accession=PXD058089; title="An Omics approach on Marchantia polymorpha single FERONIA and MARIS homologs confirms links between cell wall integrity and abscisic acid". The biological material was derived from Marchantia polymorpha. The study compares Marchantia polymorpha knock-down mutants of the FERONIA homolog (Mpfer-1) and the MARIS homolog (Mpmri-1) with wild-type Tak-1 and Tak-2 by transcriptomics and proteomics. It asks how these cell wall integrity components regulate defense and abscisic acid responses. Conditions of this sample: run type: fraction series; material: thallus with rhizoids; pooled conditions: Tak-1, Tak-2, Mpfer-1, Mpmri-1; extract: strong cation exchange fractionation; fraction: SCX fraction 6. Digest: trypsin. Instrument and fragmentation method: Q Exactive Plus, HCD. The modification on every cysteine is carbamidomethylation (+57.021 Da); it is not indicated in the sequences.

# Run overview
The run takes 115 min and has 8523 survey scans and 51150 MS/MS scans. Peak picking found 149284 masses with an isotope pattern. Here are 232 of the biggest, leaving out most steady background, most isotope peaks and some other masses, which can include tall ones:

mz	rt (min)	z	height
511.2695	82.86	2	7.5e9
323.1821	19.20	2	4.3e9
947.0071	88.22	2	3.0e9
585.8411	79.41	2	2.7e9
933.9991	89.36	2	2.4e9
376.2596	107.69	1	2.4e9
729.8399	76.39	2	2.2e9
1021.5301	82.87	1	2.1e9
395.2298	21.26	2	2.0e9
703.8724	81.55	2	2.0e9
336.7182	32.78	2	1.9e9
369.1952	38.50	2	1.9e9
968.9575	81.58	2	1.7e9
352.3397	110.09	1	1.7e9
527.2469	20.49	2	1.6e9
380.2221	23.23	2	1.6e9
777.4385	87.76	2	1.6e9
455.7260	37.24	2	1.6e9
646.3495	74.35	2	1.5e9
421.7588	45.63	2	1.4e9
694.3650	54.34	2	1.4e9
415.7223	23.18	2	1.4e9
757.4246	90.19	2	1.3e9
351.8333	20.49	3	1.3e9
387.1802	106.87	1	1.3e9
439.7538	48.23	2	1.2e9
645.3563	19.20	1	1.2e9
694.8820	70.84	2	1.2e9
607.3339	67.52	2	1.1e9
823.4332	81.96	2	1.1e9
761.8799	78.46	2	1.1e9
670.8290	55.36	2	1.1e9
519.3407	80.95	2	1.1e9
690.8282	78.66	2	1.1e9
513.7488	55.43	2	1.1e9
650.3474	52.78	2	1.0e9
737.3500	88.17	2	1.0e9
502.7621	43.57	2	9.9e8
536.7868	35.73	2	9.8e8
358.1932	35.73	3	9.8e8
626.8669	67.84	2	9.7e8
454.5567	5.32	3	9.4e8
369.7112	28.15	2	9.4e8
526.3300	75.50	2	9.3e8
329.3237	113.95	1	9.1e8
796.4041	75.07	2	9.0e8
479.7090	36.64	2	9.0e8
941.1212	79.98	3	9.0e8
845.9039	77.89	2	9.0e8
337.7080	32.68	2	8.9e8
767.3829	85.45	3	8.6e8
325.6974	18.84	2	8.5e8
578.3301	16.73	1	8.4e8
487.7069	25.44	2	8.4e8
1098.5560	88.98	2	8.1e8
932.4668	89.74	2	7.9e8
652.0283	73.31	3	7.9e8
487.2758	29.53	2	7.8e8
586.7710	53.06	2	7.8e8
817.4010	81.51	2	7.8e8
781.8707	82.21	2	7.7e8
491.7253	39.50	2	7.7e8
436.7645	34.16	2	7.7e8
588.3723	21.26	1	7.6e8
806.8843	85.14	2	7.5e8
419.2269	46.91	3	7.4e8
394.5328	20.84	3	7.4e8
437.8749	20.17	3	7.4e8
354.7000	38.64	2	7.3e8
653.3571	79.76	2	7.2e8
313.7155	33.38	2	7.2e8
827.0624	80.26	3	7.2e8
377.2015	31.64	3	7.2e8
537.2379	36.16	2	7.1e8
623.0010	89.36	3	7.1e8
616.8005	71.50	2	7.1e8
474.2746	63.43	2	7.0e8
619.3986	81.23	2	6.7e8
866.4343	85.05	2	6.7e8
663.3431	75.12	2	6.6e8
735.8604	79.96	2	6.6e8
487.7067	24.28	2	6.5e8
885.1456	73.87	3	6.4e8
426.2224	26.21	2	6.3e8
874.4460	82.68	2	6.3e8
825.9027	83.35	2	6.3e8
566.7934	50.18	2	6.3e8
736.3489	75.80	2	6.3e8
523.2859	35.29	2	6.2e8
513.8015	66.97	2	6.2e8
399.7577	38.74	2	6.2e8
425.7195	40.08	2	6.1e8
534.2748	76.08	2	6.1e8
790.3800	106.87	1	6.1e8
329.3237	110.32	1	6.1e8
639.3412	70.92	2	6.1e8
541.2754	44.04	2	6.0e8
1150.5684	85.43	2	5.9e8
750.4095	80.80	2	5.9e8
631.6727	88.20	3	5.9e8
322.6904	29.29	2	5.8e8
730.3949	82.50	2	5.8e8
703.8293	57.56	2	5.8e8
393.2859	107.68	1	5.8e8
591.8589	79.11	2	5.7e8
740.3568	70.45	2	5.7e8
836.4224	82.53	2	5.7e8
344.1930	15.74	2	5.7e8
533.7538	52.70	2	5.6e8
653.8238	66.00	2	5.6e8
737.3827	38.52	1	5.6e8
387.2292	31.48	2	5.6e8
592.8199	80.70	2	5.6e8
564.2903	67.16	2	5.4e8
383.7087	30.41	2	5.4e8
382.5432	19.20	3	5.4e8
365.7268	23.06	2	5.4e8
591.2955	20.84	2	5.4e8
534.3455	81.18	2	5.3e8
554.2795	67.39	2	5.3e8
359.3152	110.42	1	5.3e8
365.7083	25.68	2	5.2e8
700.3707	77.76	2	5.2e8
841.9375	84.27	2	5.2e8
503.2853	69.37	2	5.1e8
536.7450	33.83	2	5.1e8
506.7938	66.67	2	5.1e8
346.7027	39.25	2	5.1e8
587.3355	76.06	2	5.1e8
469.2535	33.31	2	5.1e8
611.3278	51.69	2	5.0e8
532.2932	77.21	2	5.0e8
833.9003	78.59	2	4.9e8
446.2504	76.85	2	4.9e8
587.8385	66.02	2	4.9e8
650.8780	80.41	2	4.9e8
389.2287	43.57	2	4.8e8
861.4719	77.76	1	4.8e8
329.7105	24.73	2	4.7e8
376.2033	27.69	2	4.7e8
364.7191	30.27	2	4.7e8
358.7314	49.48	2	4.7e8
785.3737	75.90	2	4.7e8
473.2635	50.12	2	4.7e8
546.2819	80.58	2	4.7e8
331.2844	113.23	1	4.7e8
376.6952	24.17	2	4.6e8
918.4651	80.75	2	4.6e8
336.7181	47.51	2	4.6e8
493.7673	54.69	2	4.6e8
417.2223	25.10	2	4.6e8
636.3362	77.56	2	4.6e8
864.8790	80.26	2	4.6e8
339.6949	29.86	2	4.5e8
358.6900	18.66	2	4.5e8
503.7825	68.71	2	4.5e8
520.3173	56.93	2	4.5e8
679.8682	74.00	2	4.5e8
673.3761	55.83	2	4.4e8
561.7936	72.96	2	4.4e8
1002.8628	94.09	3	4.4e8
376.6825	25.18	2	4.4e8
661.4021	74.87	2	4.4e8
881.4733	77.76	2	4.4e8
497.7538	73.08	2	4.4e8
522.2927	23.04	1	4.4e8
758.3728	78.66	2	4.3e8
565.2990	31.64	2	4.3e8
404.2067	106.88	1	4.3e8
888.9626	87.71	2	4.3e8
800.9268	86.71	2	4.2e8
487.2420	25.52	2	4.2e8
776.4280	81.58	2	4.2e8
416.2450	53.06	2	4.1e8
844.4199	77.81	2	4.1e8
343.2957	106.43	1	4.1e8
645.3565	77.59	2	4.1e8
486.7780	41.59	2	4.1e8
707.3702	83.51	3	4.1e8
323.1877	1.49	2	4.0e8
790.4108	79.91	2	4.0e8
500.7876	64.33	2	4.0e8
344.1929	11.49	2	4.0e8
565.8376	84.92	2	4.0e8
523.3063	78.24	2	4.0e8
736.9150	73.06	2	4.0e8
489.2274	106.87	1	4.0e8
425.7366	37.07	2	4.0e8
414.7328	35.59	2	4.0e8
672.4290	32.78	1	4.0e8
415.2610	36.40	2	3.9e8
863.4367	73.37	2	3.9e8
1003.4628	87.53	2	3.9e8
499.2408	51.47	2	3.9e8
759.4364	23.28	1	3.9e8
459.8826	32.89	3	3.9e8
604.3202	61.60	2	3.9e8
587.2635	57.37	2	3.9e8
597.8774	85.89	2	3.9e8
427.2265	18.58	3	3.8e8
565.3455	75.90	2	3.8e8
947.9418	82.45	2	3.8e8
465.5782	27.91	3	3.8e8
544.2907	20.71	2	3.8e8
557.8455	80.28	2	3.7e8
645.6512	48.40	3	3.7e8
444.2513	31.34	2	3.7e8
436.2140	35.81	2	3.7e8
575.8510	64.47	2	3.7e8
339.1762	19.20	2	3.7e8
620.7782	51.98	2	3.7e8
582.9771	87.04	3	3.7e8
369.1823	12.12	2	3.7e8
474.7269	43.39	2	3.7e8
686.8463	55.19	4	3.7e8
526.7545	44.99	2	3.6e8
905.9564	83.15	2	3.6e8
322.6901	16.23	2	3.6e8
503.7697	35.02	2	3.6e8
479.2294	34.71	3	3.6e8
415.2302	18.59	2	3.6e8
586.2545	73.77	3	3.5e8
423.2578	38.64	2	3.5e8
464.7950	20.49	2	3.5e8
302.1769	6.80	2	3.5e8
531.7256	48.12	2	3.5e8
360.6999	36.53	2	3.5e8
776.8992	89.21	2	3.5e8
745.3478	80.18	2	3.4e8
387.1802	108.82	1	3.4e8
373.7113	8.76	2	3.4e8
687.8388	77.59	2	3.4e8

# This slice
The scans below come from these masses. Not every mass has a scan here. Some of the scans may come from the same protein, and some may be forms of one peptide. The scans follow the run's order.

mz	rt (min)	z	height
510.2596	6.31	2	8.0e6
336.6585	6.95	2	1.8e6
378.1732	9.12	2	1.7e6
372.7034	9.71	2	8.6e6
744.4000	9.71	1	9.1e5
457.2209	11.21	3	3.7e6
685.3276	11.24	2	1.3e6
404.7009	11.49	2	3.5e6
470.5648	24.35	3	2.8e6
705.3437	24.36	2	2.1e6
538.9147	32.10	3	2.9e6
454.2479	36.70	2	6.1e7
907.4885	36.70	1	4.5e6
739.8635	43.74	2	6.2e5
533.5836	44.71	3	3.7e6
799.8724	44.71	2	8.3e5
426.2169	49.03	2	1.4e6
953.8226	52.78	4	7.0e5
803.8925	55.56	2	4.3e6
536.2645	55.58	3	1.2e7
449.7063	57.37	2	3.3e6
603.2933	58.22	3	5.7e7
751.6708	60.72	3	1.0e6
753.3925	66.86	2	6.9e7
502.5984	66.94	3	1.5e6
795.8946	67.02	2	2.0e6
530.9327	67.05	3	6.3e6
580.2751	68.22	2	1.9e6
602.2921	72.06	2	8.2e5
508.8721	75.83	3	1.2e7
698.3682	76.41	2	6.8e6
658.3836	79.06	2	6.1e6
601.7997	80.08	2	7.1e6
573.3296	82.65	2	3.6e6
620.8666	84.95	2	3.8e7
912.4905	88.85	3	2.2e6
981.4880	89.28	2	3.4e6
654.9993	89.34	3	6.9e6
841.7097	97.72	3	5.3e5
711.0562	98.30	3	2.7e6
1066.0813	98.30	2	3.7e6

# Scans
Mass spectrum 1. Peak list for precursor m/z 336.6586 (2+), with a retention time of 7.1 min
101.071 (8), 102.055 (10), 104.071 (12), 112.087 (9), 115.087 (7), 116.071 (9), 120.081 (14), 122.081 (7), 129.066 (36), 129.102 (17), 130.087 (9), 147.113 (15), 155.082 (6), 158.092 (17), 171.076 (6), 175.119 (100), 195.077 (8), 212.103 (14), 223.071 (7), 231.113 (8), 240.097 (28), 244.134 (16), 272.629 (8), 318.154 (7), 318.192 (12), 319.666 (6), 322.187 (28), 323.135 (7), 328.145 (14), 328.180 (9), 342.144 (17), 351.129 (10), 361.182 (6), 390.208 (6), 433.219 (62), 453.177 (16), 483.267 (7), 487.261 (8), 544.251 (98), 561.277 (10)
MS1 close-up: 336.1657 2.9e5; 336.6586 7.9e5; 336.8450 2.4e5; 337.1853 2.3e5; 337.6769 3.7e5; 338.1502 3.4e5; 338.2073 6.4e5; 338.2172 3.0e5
Marked peaks: nothing assigned
Top hit: none found

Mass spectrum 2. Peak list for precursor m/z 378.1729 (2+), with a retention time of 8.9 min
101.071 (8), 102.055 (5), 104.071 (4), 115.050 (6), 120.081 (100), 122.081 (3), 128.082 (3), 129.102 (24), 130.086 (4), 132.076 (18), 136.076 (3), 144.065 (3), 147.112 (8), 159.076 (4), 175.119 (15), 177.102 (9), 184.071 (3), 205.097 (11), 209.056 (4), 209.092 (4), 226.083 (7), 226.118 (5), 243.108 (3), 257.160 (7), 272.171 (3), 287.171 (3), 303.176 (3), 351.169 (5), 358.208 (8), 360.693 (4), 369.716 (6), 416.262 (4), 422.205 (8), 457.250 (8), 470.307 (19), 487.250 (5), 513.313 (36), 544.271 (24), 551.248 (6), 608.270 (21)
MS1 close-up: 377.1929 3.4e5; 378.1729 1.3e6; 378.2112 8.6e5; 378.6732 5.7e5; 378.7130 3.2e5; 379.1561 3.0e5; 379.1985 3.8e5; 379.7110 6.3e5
Marked peaks: 120.081 (Imm-F); 129.102 (y1-H2O); 544.271 (y6-CH4SO); 608.270 (y6); 205.097 (b2); 177.102 (a2); 147.112 (y1); 422.205 (y4); 358.208 (y4-CH4SO); 551.248 (y5); 487.250 (y5-CH4SO); 351.169 (y3); 102.055 (Imm-E); 130.086 (y1-NH3); 287.171 (y3-CH4SO)
Top hit: FGEAGM(ox)K
Confidence: secure

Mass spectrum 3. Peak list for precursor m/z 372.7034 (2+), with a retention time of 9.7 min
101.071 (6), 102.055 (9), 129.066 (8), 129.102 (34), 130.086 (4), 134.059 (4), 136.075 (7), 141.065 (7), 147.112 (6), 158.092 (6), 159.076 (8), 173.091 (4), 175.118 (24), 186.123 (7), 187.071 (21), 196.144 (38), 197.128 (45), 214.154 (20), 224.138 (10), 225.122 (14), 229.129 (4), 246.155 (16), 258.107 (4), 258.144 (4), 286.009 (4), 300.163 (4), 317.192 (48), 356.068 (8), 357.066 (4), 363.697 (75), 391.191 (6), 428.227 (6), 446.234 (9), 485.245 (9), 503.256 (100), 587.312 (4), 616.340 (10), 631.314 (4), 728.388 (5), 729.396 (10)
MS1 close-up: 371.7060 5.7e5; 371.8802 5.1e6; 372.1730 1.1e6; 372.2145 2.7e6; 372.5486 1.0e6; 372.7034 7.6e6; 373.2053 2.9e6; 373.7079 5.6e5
Marked peaks: 503.256 (y5); 363.697 (parent-H2O^2); 317.192 (y3); 175.118 (y1); 187.071 (int. GE); 214.154 (a2); 246.155 (y2); 225.122 (b2-NH3); 224.138 (b2-H2O); 616.340 (y6); 485.245 (y5-H2O); 446.234 (y4); 102.055 (Imm-E); 159.076 (int. GE-CO); 101.071 (a1); 428.227 (y4-H2O); 158.092 (y1-NH3); 258.107 (int. GEA); 229.129 (y2-NH3); 300.163 (y3-NH3)
Top hit: QLGEAAR
Confidence: secure

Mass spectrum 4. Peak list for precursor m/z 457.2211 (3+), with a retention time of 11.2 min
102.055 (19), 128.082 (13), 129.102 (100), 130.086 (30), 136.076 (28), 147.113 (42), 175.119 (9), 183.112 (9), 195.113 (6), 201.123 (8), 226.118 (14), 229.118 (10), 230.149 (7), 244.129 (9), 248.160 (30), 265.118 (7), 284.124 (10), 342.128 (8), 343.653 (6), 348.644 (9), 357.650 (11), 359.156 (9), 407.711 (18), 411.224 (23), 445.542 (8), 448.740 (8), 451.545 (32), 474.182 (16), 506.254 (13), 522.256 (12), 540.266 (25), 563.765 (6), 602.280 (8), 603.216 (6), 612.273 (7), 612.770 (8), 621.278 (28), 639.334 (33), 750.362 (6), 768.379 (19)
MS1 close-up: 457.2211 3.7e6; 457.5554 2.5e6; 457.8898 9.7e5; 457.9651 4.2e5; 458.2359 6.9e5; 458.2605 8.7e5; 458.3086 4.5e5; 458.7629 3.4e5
Marked peaks: 129.102 (y1-H2O); 147.113 (y1); 639.334 (y5); 451.545 (parent-NH3^3); 248.160 (y2); 130.086 (y1-NH3); 136.076 (Imm-Y); 621.278 (y10^2); 540.266 (y4); 411.224 (y3); 768.379 (y6); 102.055 (Imm-E); 474.182 (b4); 226.118 (b2-H2O); 506.254 (y8^2); 522.256 (y4-H2O); 357.650 (b6-NH3^2); 229.118 (int. EV); 359.156 (b3); 244.129 (b2); 612.770 (y10-NH3^2); 602.280 (b5); 201.123 (int. EV-CO); 342.128 (b3-NH3); 448.740 (y7^2); 612.273 (b10^2); 265.118 (int. YT); 230.149 (y2-H2O); 563.765 (y9^2); 750.362 (y6-H2O)
Top hit: KDDDKEVEYTK
Confidence: secure

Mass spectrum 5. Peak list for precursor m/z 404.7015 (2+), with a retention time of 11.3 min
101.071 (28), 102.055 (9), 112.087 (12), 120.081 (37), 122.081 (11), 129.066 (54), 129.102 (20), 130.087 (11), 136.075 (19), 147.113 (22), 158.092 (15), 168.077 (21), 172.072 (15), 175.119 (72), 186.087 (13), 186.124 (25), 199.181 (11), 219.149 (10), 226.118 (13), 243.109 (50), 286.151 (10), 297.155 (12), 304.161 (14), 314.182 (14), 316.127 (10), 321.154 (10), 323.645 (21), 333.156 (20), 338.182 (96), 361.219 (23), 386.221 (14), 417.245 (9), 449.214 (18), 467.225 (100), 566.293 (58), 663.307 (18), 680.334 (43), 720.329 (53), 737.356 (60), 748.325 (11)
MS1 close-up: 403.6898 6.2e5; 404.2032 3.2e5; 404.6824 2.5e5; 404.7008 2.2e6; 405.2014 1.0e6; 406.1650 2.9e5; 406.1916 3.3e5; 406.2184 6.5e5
Marked peaks: 467.225 (y3); 338.182 (y2); 175.119 (y1); 737.356 (y6); 566.293 (y4); 129.066 (b2); 720.329 (y6-NH3); 243.109 (b3); 680.334 (y5); 101.071 (a2); 136.075 (Imm-Y); 663.307 (y5-NH3); 449.214 (y3-H2O); 172.072 (int. GN); 158.092 (y1-NH3); 112.087 (Imm-R-NH3); 321.154 (y2-NH3); 102.055 (Imm-E)
Top hit: AGNVEYR
Confidence: secure

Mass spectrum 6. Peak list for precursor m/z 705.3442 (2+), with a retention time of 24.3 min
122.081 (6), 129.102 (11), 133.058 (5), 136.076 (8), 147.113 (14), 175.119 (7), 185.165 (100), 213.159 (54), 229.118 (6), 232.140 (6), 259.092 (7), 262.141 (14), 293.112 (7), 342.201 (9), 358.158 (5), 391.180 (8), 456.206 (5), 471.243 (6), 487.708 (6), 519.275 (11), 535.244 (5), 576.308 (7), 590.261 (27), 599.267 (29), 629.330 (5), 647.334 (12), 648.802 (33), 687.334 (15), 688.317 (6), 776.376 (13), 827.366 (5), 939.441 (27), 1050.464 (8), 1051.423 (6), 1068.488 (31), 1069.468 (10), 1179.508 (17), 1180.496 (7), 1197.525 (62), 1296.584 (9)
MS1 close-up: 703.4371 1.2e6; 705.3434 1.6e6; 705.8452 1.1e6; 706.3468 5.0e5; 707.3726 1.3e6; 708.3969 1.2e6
Marked peaks: 185.165 (a2); 1197.525 (y9); 213.159 (b2); 648.802 (y10^2); 1068.488 (y8); 599.267 (y9^2); 939.441 (y7); 590.261 (y9-H2O^2); 1179.508 (y9-H2O); 147.113 (y1); 262.141 (y2); 776.376 (y6); 647.334 (y5); 519.275 (y4); 129.102 (y1-H2O); 1296.584 (y10); 342.201 (b3); 136.076 (Imm-Y); 1050.464 (y8-H2O); 391.180 (y3); 1180.496 (y9-NH3); 293.112 (int. EY); 259.092 (int. EE); 471.243 (b4); 229.118 (int. VE); 629.330 (y5-H2O); 358.158 (int. VEE)
Top hit: IVEEYEQKEDK
Confidence: secure

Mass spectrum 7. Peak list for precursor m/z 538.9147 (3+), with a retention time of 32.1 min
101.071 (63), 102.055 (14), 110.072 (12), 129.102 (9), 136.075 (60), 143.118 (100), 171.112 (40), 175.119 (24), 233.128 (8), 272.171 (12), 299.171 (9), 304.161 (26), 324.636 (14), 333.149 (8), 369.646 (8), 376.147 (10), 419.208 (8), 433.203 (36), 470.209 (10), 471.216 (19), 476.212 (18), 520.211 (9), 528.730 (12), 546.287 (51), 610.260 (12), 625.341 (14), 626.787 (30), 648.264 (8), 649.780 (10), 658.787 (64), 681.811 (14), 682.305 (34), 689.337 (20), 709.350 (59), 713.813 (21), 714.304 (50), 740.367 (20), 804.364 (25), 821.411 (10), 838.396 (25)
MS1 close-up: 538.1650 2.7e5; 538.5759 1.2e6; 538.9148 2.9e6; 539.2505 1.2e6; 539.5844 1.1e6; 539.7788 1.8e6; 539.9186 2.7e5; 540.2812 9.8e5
Marked peaks: 143.118 (a2); 658.787 (y11^2); 101.071 (Imm-Q); 136.075 (Imm-Y); 714.304 (y12-NH3^2); 171.112 (b2); 626.787 (y11-CH4SO^2); 804.364 (y7); 175.119 (y1); 713.813 (y12-H2O^2); 689.337 (y6); 740.367 (y7-CH4SO); 471.216 (y8^2); 625.341 (y6-CH4SO); 110.072 (Imm-H); 610.260 (y10^2); 528.730 (y9^2); 272.171 (y2); 376.147 (int. PYD); 649.780 (y11-H2O^2); 299.171 (b3); 520.211 (y9-NH3^2); 419.208 (y3)
Top hit: AVQPYDHN(deam)GNVM(ox)PR
Confidence: secure

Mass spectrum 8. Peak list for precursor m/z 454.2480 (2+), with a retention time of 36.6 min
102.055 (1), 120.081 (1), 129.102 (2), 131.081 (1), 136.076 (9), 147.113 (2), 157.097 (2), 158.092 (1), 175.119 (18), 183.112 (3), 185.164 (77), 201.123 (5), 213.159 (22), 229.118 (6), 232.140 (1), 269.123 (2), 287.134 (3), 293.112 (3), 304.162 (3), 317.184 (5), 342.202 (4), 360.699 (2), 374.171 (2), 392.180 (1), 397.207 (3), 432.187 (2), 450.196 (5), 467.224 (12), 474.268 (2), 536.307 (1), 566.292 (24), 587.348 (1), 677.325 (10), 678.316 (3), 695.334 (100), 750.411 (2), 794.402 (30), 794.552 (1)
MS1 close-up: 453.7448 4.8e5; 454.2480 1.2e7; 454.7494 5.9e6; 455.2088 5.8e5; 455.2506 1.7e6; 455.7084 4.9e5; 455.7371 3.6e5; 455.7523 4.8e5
Marked peaks: 695.334 (y5); 185.164 (a2); 794.402 (y6); 566.292 (y4); 213.159 (b2); 175.119 (y1); 467.224 (y3); 677.325 (y5-H2O); 136.076 (Imm-Y); 229.118 (int. VE); 450.196 (y3-NH3); 201.123 (int. VE-CO); 342.202 (b3); 293.112 (int. YE); 304.162 (y2); 287.134 (y2-NH3); 374.171 (int. EVY-H2O); 158.092 (y1-NH3); 392.180 (int. EVY); 102.055 (Imm-E)
Top hit: IVEVYER
Confidence: secure

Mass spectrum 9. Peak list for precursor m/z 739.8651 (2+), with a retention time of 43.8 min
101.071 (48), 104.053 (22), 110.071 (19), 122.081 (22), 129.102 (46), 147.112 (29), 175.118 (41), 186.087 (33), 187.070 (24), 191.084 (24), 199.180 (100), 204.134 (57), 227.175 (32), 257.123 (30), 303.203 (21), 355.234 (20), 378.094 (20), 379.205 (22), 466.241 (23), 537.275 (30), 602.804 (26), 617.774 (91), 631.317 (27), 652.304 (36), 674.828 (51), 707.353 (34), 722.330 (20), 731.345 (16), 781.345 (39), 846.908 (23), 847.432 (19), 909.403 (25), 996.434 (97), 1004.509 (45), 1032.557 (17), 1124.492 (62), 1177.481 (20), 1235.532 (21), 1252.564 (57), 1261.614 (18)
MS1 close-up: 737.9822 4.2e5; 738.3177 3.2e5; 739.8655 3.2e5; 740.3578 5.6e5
Marked peaks: 199.180 (a2); 996.434 (y9); 617.774 (y11-H2O^2); 1124.492 (y10); 1252.564 (y11); 101.071 (Imm-Q); 175.118 (y1); 781.345 (y7); 652.304 (y6); 227.175 (b2); 537.275 (y5); 257.123 (int. QQ); 909.403 (y8); 187.070 (int. DA); 466.241 (y4); 379.205 (y3); 1235.532 (y11-NH3); 355.234 (b3); 731.345 (parent-NH3^2)
Top hit: LIQQSQEDASGFR
Confidence: secure

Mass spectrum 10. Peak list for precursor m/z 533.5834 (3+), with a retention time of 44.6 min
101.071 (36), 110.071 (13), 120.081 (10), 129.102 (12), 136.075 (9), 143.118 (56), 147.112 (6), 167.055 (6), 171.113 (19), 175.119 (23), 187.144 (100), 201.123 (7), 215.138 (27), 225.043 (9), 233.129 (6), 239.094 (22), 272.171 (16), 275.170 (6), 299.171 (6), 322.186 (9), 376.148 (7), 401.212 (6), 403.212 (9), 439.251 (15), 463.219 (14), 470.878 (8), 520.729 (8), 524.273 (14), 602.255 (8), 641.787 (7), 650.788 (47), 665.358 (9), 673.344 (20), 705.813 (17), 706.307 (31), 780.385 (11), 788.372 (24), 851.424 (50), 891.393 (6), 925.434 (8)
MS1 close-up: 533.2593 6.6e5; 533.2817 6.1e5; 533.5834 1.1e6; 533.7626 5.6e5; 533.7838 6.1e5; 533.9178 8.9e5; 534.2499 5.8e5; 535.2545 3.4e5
Against scan 7, this peptide measures about 15.99 Da lighter. The peaks in common include scan 7's b2, b3, y1 and y2. Moved by the same mass, divided by the ion's charge: scan 7's y3 to 403.212, y6 to 673.344, y7 to 788.372, y8^2 to 463.219, y9^2 to 520.729.
Marked peaks: 143.118 (a2); 650.788 (y11^2); 101.071 (Imm-Q); 706.307 (y12-NH3^2); 788.372 (y7); 175.119 (y1); 673.344 (y6); 171.113 (b2); 705.813 (y12-H2O^2); 272.171 (y2); 463.219 (y8^2); 110.071 (Imm-H); 403.212 (y3); 136.075 (Imm-Y); 520.729 (y9^2); 925.434 (y8); 376.148 (int. PYD); 641.787 (y11-H2O^2); 299.171 (b3)
Top hit: AVQPYDHN(deam)GNVMPR
Confidence: secure

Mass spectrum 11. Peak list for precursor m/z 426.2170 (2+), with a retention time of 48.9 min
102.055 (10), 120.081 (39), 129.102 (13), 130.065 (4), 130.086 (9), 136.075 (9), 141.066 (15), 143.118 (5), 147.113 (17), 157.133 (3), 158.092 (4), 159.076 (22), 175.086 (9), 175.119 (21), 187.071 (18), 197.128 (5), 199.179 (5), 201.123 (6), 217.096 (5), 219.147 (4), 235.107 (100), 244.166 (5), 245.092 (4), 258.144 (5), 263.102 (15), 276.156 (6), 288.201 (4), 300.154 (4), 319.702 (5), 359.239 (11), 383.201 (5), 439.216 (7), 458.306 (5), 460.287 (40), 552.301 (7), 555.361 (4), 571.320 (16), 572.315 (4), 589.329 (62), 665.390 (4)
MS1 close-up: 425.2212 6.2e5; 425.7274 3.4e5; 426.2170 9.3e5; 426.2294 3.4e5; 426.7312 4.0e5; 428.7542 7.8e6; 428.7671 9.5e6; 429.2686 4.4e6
Marked peaks: 235.107 (a2); 589.329 (y5); 460.287 (y4); 120.081 (Imm-F); 175.119 (y1); 571.320 (y5-H2O); 263.102 (b2); 359.239 (y3); 102.055 (Imm-E); 158.092 (y1-NH3); 288.201 (y2); 245.092 (b2-H2O)
Top hit: DFETAIR
Confidence: secure

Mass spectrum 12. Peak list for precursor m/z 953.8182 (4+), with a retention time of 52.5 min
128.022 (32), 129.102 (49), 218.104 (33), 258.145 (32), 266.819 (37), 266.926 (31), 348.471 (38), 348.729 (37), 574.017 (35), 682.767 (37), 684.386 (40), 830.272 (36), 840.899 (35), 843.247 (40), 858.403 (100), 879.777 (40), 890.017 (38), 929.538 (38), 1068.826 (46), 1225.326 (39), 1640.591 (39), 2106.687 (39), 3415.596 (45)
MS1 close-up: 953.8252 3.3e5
Marked peaks: nothing assigned
Top hit: no confident match

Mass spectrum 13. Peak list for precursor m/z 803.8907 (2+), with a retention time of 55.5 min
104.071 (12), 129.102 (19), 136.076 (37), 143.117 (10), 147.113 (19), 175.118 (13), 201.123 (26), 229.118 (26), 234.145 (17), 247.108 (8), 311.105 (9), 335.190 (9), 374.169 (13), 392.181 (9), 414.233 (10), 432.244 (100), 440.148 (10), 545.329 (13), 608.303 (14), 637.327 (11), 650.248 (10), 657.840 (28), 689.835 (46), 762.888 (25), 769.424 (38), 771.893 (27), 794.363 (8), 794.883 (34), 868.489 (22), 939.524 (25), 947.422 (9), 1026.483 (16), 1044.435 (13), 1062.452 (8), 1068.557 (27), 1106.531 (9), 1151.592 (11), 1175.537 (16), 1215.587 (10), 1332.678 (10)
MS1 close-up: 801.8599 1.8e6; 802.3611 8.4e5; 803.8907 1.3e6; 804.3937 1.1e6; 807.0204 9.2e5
Marked peaks: 432.244 (y4); 689.835 (y12^2); 769.424 (y7); 136.076 (Imm-Y); 794.883 (parent-H2O^2); 657.840 (y12-CH4SO^2); 1068.557 (y10); 771.893 (parent-CH4SO^2); 201.123 (a2); 229.118 (b2); 939.524 (y9); 868.489 (y8); 147.113 (y1); 129.102 (y1-H2O); 234.145 (y2); 1175.537 (b10); 608.303 (y11^2); 1044.435 (b9-H2O); 545.329 (y5); 374.169 (b3-H2O); 440.148 (int. YM(ox)E); 650.248 (b5-H2O); 414.233 (y4-H2O); 311.105 (int. YM(ox)); 392.181 (b3); 335.190 (y3); 1062.452 (b9)
Top hit: EVYM(ox)EAVSHLPTSK
Confidence: secure

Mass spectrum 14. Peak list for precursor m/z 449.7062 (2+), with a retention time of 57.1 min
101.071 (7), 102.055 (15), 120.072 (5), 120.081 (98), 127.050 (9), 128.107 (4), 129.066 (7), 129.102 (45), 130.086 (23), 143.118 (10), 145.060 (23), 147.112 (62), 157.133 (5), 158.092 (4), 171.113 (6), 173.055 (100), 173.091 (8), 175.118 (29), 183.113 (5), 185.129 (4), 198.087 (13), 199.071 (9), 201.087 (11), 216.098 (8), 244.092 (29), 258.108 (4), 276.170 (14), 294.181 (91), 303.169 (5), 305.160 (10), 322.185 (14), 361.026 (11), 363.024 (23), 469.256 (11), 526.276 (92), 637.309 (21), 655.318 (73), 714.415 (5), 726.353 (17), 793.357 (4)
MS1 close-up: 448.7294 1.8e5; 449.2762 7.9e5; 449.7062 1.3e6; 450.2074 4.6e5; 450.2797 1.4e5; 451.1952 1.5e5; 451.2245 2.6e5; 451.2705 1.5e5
Marked peaks: 173.055 (b2); 120.081 (Imm-F); 526.276 (y4); 655.318 (y5); 175.118 (y1); 244.092 (b3); 145.060 (a2); 637.309 (y5-H2O); 726.353 (y6); 102.055 (Imm-E); 322.185 (y2); 201.087 (int. AE); 469.256 (y3); 305.160 (y2-NH3); 216.098 (a3); 173.091 (int. AE-CO); 129.066 (int. GA); 101.071 (int. GA-CO); 158.092 (y1-NH3); 258.108 (int. GAE)
Top hit: DGAEGFFR
Confidence: secure

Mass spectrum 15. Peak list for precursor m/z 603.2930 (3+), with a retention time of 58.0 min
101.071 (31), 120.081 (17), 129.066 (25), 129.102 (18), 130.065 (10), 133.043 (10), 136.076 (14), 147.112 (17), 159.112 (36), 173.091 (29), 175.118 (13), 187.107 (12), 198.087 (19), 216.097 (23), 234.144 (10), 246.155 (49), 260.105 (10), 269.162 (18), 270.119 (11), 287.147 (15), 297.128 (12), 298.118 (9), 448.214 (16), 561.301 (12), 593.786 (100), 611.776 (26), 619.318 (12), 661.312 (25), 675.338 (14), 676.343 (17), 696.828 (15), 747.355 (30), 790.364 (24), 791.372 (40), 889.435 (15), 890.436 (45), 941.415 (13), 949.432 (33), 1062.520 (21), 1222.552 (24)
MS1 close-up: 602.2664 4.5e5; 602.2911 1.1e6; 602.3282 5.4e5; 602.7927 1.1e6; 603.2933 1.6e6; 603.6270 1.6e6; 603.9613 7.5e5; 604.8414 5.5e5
Marked peaks: 949.432 (y8); 101.071 (a2); 747.355 (y13^2); 611.776 (y10^2); 129.066 (b2); 661.312 (y11^2); 1222.552 (y10); 216.097 (b3); 1062.520 (y9); 198.087 (b3-H2O); 129.102 (y1-H2O); 147.112 (y1); 120.081 (Imm-F); 696.828 (y12^2); 619.318 (y5); 234.144 (y2); 133.043 (Imm-C(cam))
Top hit: GASVTAVCLSQDHTFSK
Confidence: secure
Probably co-isolated: QWVDNLSDAR, 2+, precursor 602.29. Ions: 175.118 (y1); 246.155 (y2); 448.214 (y4); 561.301 (y5); 675.338 (y6); 790.364 (y7); 889.435 (y8)

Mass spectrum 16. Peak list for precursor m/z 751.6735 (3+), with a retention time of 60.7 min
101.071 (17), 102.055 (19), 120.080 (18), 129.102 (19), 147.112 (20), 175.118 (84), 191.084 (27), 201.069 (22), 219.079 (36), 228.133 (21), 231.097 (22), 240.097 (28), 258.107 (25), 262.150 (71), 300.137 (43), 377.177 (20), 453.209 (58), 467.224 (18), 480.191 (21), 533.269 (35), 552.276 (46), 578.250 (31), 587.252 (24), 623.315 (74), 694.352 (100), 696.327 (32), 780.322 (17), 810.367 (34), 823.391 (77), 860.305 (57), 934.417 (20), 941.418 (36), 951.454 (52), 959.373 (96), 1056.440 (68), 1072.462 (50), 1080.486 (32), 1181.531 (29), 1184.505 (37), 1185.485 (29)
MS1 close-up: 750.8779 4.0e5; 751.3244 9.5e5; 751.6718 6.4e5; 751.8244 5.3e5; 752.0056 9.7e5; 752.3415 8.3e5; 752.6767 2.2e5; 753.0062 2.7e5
Marked peaks: 694.352 (y6); 959.373 (b8); 175.118 (y1); 823.391 (y7); 623.315 (y5); 453.209 (y3); 860.305 (b7); 951.454 (y8); 1072.462 (b9); 552.276 (y4); 1080.486 (y9); 578.250 (b10-H2O^2); 1181.531 (y10); 240.097 (int. EQ-H2O); 258.107 (int. EQ); 587.252 (b10^2); 231.097 (int. TE); 480.191 (b8^2); 934.417 (y8-NH3); 102.055 (Imm-E); 467.224 (y8-H2O^2); 780.322 (b13^2); 101.071 (Imm-Q)
Top hit: M(ox)EEHTSEVLTEQEAAVYDR
Confidence: secure

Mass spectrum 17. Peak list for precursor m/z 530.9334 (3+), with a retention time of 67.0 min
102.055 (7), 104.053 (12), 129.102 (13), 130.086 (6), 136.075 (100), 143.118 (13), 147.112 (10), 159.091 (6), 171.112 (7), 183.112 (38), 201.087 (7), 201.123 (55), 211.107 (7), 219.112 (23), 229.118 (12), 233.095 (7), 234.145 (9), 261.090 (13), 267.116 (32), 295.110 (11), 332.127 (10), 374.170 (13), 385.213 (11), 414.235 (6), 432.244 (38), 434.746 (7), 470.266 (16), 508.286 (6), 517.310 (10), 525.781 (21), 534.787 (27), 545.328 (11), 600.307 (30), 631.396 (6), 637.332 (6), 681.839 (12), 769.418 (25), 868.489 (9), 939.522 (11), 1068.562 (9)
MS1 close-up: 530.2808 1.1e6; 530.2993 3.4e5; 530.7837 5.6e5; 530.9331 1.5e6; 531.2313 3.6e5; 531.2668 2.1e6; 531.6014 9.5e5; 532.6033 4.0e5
Relative to scan 13, this peptide measures about 15.99 Da lighter. The peaks in common include that scan's y1, y2, y4, y5, y7, y8, y9 and y10. Shifted by that mass, divided by the ion's charge: scan 13's y11^2 to 600.307, y12^2 to 681.839.
Marked peaks: 136.075 (Imm-Y); 201.123 (a2); 432.244 (y4); 267.116 (int. YM-CO); 600.307 (y11^2); 534.787 (y10^2); 769.418 (y7); 525.781 (y10-H2O^2); 470.266 (y9^2); 129.102 (y1-H2O); 143.118 (int. AV-CO); 374.170 (b3-H2O); 261.090 (int. ME); 229.118 (b2); 681.839 (y12^2); 104.053 (Imm-M); 545.328 (y5); 295.110 (int. YM); 939.522 (y9); 385.213 (y7^2); 332.127 (int. MEA); 147.112 (y1); 868.489 (y8); 1068.562 (y10); 234.145 (y2); 211.107 (b2-H2O); 201.087 (int. EA); 434.746 (y8^2); 171.112 (int. AV); 233.095 (int. ME-CO); 102.055 (a1); 414.235 (y4-H2O); 130.086 (y1-NH3)
Top hit: EVYMEAVSHLPTSK
Confidence: secure

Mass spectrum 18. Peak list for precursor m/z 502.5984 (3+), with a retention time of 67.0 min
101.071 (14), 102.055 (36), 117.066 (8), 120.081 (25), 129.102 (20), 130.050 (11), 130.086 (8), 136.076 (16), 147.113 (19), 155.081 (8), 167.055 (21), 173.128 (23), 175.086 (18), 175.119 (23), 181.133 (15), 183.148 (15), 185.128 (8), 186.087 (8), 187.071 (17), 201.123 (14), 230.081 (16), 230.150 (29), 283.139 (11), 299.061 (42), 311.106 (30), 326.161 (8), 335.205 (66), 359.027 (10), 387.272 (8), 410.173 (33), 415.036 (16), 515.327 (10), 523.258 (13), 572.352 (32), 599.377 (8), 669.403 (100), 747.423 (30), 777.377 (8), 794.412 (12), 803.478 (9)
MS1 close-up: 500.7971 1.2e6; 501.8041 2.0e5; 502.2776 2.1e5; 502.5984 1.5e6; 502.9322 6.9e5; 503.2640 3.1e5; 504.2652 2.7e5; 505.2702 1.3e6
Marked peaks: 669.403 (y6); 335.205 (y6^2); 102.055 (Imm-E); 410.173 (b3); 572.352 (y5); 311.106 (b2); 175.119 (y1); 187.071 (int. GE); 136.076 (Imm-Y); 101.071 (Imm-Q); 523.258 (b4); 283.139 (int. PGQ); 515.327 (y4); 186.087 (int. QG); 155.081 (int. PG); 387.272 (y3)
Top hit: YM(ox)VIQGEPGQVLR
Confidence: secure

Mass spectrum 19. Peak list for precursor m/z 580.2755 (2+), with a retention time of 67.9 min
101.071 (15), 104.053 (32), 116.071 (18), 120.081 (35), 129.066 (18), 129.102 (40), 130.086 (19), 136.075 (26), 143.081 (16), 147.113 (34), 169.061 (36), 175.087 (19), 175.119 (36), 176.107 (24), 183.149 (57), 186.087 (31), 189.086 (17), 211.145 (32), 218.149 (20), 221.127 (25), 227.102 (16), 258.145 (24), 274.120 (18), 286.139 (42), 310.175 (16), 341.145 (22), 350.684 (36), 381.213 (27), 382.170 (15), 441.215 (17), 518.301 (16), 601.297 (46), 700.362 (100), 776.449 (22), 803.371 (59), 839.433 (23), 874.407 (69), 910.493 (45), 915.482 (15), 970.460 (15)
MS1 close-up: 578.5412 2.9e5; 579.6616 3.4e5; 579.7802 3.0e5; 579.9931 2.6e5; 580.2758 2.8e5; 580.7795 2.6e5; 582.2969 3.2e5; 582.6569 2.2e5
Marked peaks: 129.102 (y1-H2O); 147.113 (y1); 104.053 (Imm-M); 136.075 (Imm-Y); 839.433 (y7); 130.086 (y1-NH3); 189.086 (b2); 441.215 (y3); 310.175 (y2)
Top hit: STMGELVMYK selected as M+1
Confidence: favoured

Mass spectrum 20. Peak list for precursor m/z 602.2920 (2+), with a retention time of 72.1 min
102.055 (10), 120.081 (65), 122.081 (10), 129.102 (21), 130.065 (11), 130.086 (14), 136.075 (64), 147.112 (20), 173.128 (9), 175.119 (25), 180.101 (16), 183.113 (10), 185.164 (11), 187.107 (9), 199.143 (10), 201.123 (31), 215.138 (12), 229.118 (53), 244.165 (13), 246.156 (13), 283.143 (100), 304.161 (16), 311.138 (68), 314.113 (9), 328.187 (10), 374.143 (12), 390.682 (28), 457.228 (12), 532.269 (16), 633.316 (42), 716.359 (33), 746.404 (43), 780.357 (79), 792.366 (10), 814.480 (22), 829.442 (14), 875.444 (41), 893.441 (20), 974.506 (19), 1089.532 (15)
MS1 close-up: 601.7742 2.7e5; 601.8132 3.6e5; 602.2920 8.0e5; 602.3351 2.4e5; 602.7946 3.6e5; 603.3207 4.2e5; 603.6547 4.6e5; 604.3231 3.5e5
Marked peaks: 283.143 (a2); 780.357 (y6); 311.138 (b2); 120.081 (Imm-F); 136.075 (Imm-Y); 716.359 (y6-CH4SO); 390.682 (y6^2); 129.102 (y1-H2O); 147.112 (y1); 893.441 (y7); 829.442 (y7-CH4SO); 130.086 (y1-NH3); 244.165 (y2); 102.055 (Imm-E)
Top hit: FYLPEM(ox)YPK
Confidence: secure

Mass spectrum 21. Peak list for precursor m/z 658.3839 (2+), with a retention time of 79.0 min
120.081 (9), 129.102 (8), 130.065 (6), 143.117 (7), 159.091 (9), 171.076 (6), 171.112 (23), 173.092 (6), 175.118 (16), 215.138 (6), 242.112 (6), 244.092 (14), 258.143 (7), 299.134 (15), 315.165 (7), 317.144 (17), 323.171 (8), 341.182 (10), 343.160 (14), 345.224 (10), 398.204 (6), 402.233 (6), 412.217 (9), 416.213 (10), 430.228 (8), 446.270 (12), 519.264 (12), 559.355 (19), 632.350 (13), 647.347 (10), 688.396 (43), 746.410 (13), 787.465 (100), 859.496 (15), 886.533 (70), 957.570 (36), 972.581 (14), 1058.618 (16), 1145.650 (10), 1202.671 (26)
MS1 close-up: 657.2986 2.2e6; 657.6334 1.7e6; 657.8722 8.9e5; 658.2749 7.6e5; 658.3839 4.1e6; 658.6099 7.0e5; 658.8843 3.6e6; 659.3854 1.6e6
Marked peaks: 787.465 (y7); 886.533 (y8); 688.396 (y6); 957.570 (y9); 1202.671 (y12); 171.112 (b2); 559.355 (y5); 317.144 (int. GSTA); 175.118 (y1); 1058.618 (y10); 446.270 (y4); 345.224 (y3); 1145.650 (y11); 341.182 (b4-H2O); 412.217 (b5-H2O); 430.228 (b5); 258.143 (b3); 143.117 (a2); 173.092 (int. TA); 402.233 (a5); 215.138 (int. LT)
Top hit: IGSTAVVELTGLR
Confidence: secure

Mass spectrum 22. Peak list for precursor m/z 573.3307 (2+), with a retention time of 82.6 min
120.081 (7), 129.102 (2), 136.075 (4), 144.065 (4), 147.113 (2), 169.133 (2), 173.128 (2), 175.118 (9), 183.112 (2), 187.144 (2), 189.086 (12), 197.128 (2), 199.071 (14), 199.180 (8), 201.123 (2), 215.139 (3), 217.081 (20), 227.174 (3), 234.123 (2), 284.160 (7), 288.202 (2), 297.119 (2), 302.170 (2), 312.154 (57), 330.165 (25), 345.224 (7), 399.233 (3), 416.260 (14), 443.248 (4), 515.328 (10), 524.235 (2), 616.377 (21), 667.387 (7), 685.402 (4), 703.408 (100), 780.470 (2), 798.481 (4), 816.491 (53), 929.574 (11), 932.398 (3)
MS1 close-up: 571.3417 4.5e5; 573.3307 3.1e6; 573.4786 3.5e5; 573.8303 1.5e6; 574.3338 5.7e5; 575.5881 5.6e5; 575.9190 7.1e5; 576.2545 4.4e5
Marked peaks: 703.408 (y7); 312.154 (b3-H2O); 816.491 (y8); 330.165 (b3); 616.377 (y6); 217.081 (b2); 199.071 (b2-H2O); 416.260 (y4); 189.086 (a2); 929.574 (y9); 515.328 (y5); 175.118 (y1); 199.180 (int. LL-CO); 345.224 (y3); 443.248 (b4); 685.402 (y7-H2O); 798.481 (y8-H2O); 227.174 (int. LL); 399.233 (y4-NH3); 215.139 (int. TL); 187.144 (int. TL-CO); 201.123 (int. LS); 302.170 (a3); 197.128 (int. TL-H2O); 183.112 (int. LS-H2O); 173.128 (int. LS-CO); 288.202 (y2)
Top hit: DTLLSTVAGIR
Confidence: secure

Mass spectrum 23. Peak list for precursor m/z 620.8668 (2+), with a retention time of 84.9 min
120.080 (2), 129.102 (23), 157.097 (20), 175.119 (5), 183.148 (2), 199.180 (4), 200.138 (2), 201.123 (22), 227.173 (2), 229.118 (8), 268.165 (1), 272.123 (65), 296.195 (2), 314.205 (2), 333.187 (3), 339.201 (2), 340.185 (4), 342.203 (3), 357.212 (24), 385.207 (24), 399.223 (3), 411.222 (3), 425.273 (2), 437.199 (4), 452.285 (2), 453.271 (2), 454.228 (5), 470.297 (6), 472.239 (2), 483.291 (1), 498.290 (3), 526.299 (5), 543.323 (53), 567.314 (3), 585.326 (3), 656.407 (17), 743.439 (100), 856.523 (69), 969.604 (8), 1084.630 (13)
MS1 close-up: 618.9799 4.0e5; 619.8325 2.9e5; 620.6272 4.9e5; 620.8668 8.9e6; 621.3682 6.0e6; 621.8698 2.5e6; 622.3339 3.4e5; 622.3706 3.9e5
Marked peaks: 743.439 (y7); 856.523 (y8); 272.123 (b3); 543.323 (y5); 357.212 (a4); 385.207 (b4); 129.102 (a2); 201.123 (int. IS); 157.097 (b2); 656.407 (y6); 1084.630 (y10); 229.118 (int. DI); 969.604 (y9); 470.297 (a5); 526.299 (y5-NH3); 175.119 (y1); 199.180 (int. II-CO); 567.314 (b6-H2O); 333.187 (y3); 498.290 (b5); 342.203 (int. DII); 585.326 (b6); 296.195 (int. IIS-H2O); 227.173 (int. II); 314.205 (int. IIS); 268.165 (int. PLG)
Top hit: GVDIISLPLGTR
Confidence: secure

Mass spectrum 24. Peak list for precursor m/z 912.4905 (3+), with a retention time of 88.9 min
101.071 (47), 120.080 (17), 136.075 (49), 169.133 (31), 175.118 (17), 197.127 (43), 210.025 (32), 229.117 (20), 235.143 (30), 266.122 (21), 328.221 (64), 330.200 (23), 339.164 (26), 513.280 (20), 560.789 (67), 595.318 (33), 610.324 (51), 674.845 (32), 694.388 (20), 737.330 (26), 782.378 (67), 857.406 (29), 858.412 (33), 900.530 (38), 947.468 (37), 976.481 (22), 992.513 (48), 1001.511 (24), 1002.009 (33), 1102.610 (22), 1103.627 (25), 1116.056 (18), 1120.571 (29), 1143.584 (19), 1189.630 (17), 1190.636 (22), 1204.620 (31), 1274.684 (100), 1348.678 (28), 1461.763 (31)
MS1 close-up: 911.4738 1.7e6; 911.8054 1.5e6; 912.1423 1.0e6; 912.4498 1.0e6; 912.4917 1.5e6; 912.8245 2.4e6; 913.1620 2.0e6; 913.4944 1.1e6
Marked peaks: 1274.684 (y11); 782.378 (b8); 560.789 (b11^2); 328.221 (y3); 610.324 (b6); 136.075 (Imm-Y); 992.513 (b10); 101.071 (a2); 197.127 (int. PV); 900.530 (y8); 674.845 (b13^2); 1204.620 (b22^2); 1461.763 (b14); 169.133 (int. PV-CO); 1120.571 (b11); 1348.678 (b13); 737.330 (int. PNYPHQ); 339.164 (b4-H2O); 266.122 (int. HQ); 229.117 (int. EV); 513.280 (b5); 694.388 (y12^2)
Top hit: GAEVRPGDPIQVELPNYPHQPLPVL
Confidence: probable

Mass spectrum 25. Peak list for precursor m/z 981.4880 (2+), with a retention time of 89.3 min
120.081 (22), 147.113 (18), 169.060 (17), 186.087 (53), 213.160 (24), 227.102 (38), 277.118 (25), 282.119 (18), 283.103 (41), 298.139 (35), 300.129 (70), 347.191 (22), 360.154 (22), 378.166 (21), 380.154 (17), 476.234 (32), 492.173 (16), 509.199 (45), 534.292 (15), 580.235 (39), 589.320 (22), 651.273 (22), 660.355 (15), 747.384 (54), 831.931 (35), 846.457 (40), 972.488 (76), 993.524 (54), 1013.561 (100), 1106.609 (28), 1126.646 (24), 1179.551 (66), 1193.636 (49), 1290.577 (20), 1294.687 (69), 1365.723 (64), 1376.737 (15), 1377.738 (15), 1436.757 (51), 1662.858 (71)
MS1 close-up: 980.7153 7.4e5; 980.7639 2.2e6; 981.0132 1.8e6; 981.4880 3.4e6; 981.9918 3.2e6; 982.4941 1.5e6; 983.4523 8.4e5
Marked peaks: 972.488 (parent-H2O^2); 1662.858 (y16); 300.129 (b3); 1294.687 (y12); 1365.723 (y13); 747.384 (y7); 993.524 (y9); 186.087 (b2); 1436.757 (y14); 1193.636 (y11); 509.199 (b5-NH3); 283.103 (b3-NH3); 846.457 (y8); 580.235 (b6-NH3); 227.102 (int. PE); 831.931 (y16^2); 298.139 (int. PEA); 476.234 (y4); 1106.609 (y10); 651.273 (b7-NH3); 347.191 (y3); 120.081 (Imm-F); 589.320 (y5); 282.119 (b3-H2O); 147.113 (y1); 380.154 (b4-NH3); 169.060 (b2-NH3); 660.355 (y6)
Top hit: QGNPEAATSLFVSAIEAEK
Confidence: probable

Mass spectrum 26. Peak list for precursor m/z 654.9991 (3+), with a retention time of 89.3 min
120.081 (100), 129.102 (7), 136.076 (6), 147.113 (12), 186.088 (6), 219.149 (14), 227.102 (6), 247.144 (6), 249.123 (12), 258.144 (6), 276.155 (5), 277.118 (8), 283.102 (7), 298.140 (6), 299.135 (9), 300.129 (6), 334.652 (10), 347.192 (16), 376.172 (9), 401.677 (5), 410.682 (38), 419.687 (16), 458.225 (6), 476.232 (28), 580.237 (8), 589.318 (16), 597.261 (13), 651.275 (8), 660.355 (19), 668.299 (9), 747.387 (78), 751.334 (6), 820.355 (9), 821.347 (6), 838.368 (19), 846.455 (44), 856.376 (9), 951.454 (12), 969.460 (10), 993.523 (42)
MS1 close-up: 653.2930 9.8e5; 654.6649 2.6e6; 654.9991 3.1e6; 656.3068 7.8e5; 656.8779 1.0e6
Marked peaks: 120.081 (Imm-F); 747.387 (y7); 846.455 (y8); 993.523 (y9); 476.232 (y4); 660.355 (y6); 838.368 (b9-H2O); 589.318 (y5); 347.192 (y3); 219.149 (int. FV-CO); 597.261 (b6); 951.454 (b10-H2O); 147.113 (y1); 969.460 (b10); 856.376 (b9); 668.299 (b7); 651.275 (b7-NH3); 580.237 (b6-NH3); 129.102 (y1-H2O); 283.102 (b3-NH3); 247.144 (int. FV); 298.140 (int. PEA); 258.144 (y2-H2O); 300.129 (b3); 751.334 (b8-H2O); 186.088 (b2); 458.225 (y4-H2O); 227.102 (int. PE); 276.155 (y2)
Top hit: QGNPEAATSLFVSAIEAEK selected as M+1
Confidence: secure

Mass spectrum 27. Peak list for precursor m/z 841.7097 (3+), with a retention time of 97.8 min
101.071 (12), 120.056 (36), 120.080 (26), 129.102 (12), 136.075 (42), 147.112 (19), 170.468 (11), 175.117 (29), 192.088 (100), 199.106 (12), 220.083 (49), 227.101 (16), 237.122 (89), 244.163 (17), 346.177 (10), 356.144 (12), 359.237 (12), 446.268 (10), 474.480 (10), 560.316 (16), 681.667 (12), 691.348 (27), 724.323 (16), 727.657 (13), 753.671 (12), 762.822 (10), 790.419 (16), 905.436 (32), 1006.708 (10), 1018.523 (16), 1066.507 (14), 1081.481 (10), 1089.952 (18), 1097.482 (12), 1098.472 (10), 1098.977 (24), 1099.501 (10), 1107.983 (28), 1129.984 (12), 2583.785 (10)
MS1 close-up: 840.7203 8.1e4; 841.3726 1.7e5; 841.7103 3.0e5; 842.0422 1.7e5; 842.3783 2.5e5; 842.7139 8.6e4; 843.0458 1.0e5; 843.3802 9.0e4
Marked peaks: nothing assigned
Top hit: not identified

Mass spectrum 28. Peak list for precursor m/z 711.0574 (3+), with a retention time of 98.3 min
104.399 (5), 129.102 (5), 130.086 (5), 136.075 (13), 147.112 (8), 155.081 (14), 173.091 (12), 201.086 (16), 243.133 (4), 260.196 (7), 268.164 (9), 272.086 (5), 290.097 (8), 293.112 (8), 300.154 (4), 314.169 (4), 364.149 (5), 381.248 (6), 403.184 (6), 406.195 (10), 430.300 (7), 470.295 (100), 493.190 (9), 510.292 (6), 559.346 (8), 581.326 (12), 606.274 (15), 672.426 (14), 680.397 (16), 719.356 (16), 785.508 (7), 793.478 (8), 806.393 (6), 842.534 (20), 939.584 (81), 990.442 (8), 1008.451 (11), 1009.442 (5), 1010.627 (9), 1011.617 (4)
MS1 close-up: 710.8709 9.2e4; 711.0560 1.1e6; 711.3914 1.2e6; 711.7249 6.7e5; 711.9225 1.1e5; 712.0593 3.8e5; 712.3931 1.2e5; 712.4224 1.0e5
Marked peaks: 470.295 (y9^2); 939.584 (y9); 842.534 (y8); 201.086 (b2); 719.356 (b6); 606.274 (b5); 672.426 (y6); 155.081 (int. PG); 136.075 (Imm-Y); 581.326 (int. PGLLEA); 173.091 (a2); 1008.451 (b9); 406.195 (int. YEL); 1010.627 (y10); 493.190 (b4); 268.164 (int. PGL); 293.112 (int. EY); 559.346 (y5); 147.112 (y1); 290.097 (int. SSD); 990.442 (b9-H2O); 260.196 (y2); 785.508 (y7); 430.300 (y4); 510.292 (int. PGLLE); 381.248 (int. PGLL); 806.393 (b7); 403.184 (int. LSSD); 130.086 (y1-NH3); 129.102 (y1-H2O); 364.149 (b3); 272.086 (int. SSD-H2O); 243.133 (int. EL); 314.169 (int. LEA); 300.154 (int. DLA)
Top hit: AEYELLSSDLAPGLLEAVIK
Confidence: secure

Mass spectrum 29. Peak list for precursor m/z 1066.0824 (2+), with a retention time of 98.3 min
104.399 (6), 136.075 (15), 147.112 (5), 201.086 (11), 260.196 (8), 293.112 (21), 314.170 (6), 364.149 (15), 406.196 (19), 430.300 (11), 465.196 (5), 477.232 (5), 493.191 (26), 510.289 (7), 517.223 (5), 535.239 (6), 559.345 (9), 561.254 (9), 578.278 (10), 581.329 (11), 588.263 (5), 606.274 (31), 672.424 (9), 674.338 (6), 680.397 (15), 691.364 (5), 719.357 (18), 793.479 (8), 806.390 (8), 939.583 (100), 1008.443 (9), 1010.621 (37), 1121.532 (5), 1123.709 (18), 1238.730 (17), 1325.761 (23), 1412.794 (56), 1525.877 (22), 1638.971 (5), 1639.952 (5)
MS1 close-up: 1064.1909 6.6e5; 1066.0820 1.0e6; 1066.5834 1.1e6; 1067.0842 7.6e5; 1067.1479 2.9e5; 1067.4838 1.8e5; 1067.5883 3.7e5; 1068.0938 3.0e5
The same neutral mass as scan 28, at another charge and at about the same time. Shared peaks include that scan's b9, y1, y2, y4, y5, y6, y9 and y10.
Marked peaks: 939.583 (y9); 1412.794 (y14); 1010.621 (y10); 606.274 (b5); 493.191 (b4); 1325.761 (y13); 1525.877 (y15); 293.112 (int. EY); 406.196 (int. YEL); 719.357 (b6); 1123.709 (y11); 1238.730 (y12); 136.075 (Imm-Y); 364.149 (b3); 201.086 (b2); 581.329 (int. PGLLEA); 430.300 (y4); 578.278 (a5); 559.345 (y5); 672.424 (y6); 1008.443 (b9); 260.196 (y2); 806.390 (b7); 510.289 (int. PGLLE); 314.170 (int. LEA); 535.239 (int. EYEL); 147.112 (y1); 465.196 (a4); 588.263 (b5-H2O); 1121.532 (b10); 1638.971 (y16); 691.364 (a6)
Top hit: AEYELLSSDLAPGLLEAVIK
Confidence: secure

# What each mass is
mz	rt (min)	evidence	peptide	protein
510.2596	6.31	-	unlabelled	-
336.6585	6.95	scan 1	unlabelled	-
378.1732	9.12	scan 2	FGEAGM(ox)K	Serine aminopeptidase S33 domain-containing protein (A0AAF6AZQ3)
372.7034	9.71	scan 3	QLGEAAR	Fe2OG dioxygenase domain-containing protein (A0AAF6AP35)
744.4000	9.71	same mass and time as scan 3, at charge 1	QLGEAAR	Fe2OG dioxygenase domain-containing protein (A0AAF6AP35)
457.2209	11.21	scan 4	KDDDKEVEYTK	THIF-type NAD/FAD binding fold domain-containing protein (A0A176W7Q2)
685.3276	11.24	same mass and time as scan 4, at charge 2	KDDDKEVEYTK	THIF-type NAD/FAD binding fold domain-containing protein (A0A176W7Q2)
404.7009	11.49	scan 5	AGNVEYR	Serine aminopeptidase S33 domain-containing protein (A0AAF6AZQ3)
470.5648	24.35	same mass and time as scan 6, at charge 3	IVEEYEQKEDK	THIF-type NAD/FAD binding fold domain-containing protein (A0A176W7Q2)
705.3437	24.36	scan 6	IVEEYEQKEDK	THIF-type NAD/FAD binding fold domain-containing protein (A0A176W7Q2)
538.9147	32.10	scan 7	AVQPYDHN(deam)GNVM(ox)PR	MOSC domain-containing protein (A0AAF6B7X2)
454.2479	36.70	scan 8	IVEVYER	Uncharacterized protein (A0A176WAF6)
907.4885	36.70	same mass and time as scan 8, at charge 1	IVEVYER	Uncharacterized protein (A0A176WAF6)
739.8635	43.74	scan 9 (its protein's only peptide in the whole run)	LIQQSQEDASGFR	DNA-directed RNA polymerase III subunit RPC4 (A0A176VUV0) (rests on one peptide)
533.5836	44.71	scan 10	AVQPYDHN(deam)GNVMPR	MOSC domain-containing protein (A0AAF6B7X2)
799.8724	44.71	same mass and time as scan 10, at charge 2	AVQPYDHN(deam)GNVMPR	MOSC domain-containing protein (A0AAF6B7X2)
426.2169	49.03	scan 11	DFETAIR	Uncharacterized protein (A0A176WAF6)
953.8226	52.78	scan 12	unlabelled	-
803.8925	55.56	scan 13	EVYM(ox)EAVSHLPTSK	Uncharacterized protein (A0A176WAF6)
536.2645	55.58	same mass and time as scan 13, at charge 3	EVYM(ox)EAVSHLPTSK	Uncharacterized protein (A0A176WAF6)
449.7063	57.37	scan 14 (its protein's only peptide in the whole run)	DGAEGFFR	H(+)-exporting diphosphatase (A0A176WSG5) (rests on one peptide)
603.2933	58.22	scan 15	GASVTAVCLSQDHTFSK	MOSC domain-containing protein (A0AAF6B7X2)
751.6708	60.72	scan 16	M(ox)EEHTSEVLTEQEAAVYDR	THIF-type NAD/FAD binding fold domain-containing protein (A0A176W7Q2)
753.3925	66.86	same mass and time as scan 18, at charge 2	YM(ox)VIQGEPGQVLR	Profilin (A0A176W451)
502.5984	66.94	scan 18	YM(ox)VIQGEPGQVLR	Profilin (A0A176W451)
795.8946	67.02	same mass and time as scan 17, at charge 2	EVYMEAVSHLPTSK	Uncharacterized protein (A0A176WAF6)
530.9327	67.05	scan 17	EVYMEAVSHLPTSK	Uncharacterized protein (A0A176WAF6)
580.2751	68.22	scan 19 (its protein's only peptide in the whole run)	STMGELVMYK selected as M+1 (uncertain)	Cytochrome P450 (A0A176W401), if the peptide is right (rests on one peptide)
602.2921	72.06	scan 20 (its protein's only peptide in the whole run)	FYLPEM(ox)YPK	Hexosyltransferase (A0A176VGG5) (rests on one peptide)
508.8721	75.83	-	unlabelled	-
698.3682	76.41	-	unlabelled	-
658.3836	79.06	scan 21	IGSTAVVELTGLR	MOSC domain-containing protein (A0AAF6B7X2)
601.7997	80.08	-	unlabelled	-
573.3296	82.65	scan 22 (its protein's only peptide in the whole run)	DTLLSTVAGIR	START domain-containing protein (A0A176WA50) (rests on one peptide)
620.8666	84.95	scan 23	GVDIISLPLGTR	MOSC domain-containing protein (A0AAF6B7X2)
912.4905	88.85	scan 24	GAEVRPGDPIQVELPNYPHQPLPVL	MOSC domain-containing protein (A0AAF6B7X2)
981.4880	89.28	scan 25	QGNPEAATSLFVSAIEAEK	Uncharacterized protein (A0A176WAF6)
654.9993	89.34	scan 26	QGNPEAATSLFVSAIEAEK selected as M+1	Uncharacterized protein (A0A176WAF6)
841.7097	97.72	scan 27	unlabelled	-
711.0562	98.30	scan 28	AEYELLSSDLAPGLLEAVIK	Uncharacterized protein (A0A176WAF6)
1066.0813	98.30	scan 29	AEYELLSSDLAPGLLEAVIK	Uncharacterized protein (A0A176WAF6)

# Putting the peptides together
- Scans 2 and 5: 2 peptides of Serine aminopeptidase S33 domain-containing protein (Mp_3g11480, A0AAF6AZQ3). These scans cover residues 246-252 and 266-272 of its 359 residues.
- Scans 4, 6 and 16: 3 peptides of THIF-type NAD/FAD binding fold domain-containing protein (AXG93_1617s1380, A0A176W7Q2). These scans cover residues 5-23, 186-196 and 225-235 of its 328 residues.
- Scans 7, 10, 15, 21, 23 and 24: 5 peptides of MOSC domain-containing protein (Mp_4g08920, A0AAF6B7X2). These scans cover residues 2-18, 91-102, 105-117, 133-146 and 156-180 of its 180 residues.
- Scans 8, 11, 13, 17, 25, 26, 28 and 29: 5 peptides of Uncharacterized protein (AXG93_1112s1170, A0A176WAF6). These scans cover residues 242-248, 418-424, 528-547, 555-573 and 604-617 of its 865 residues.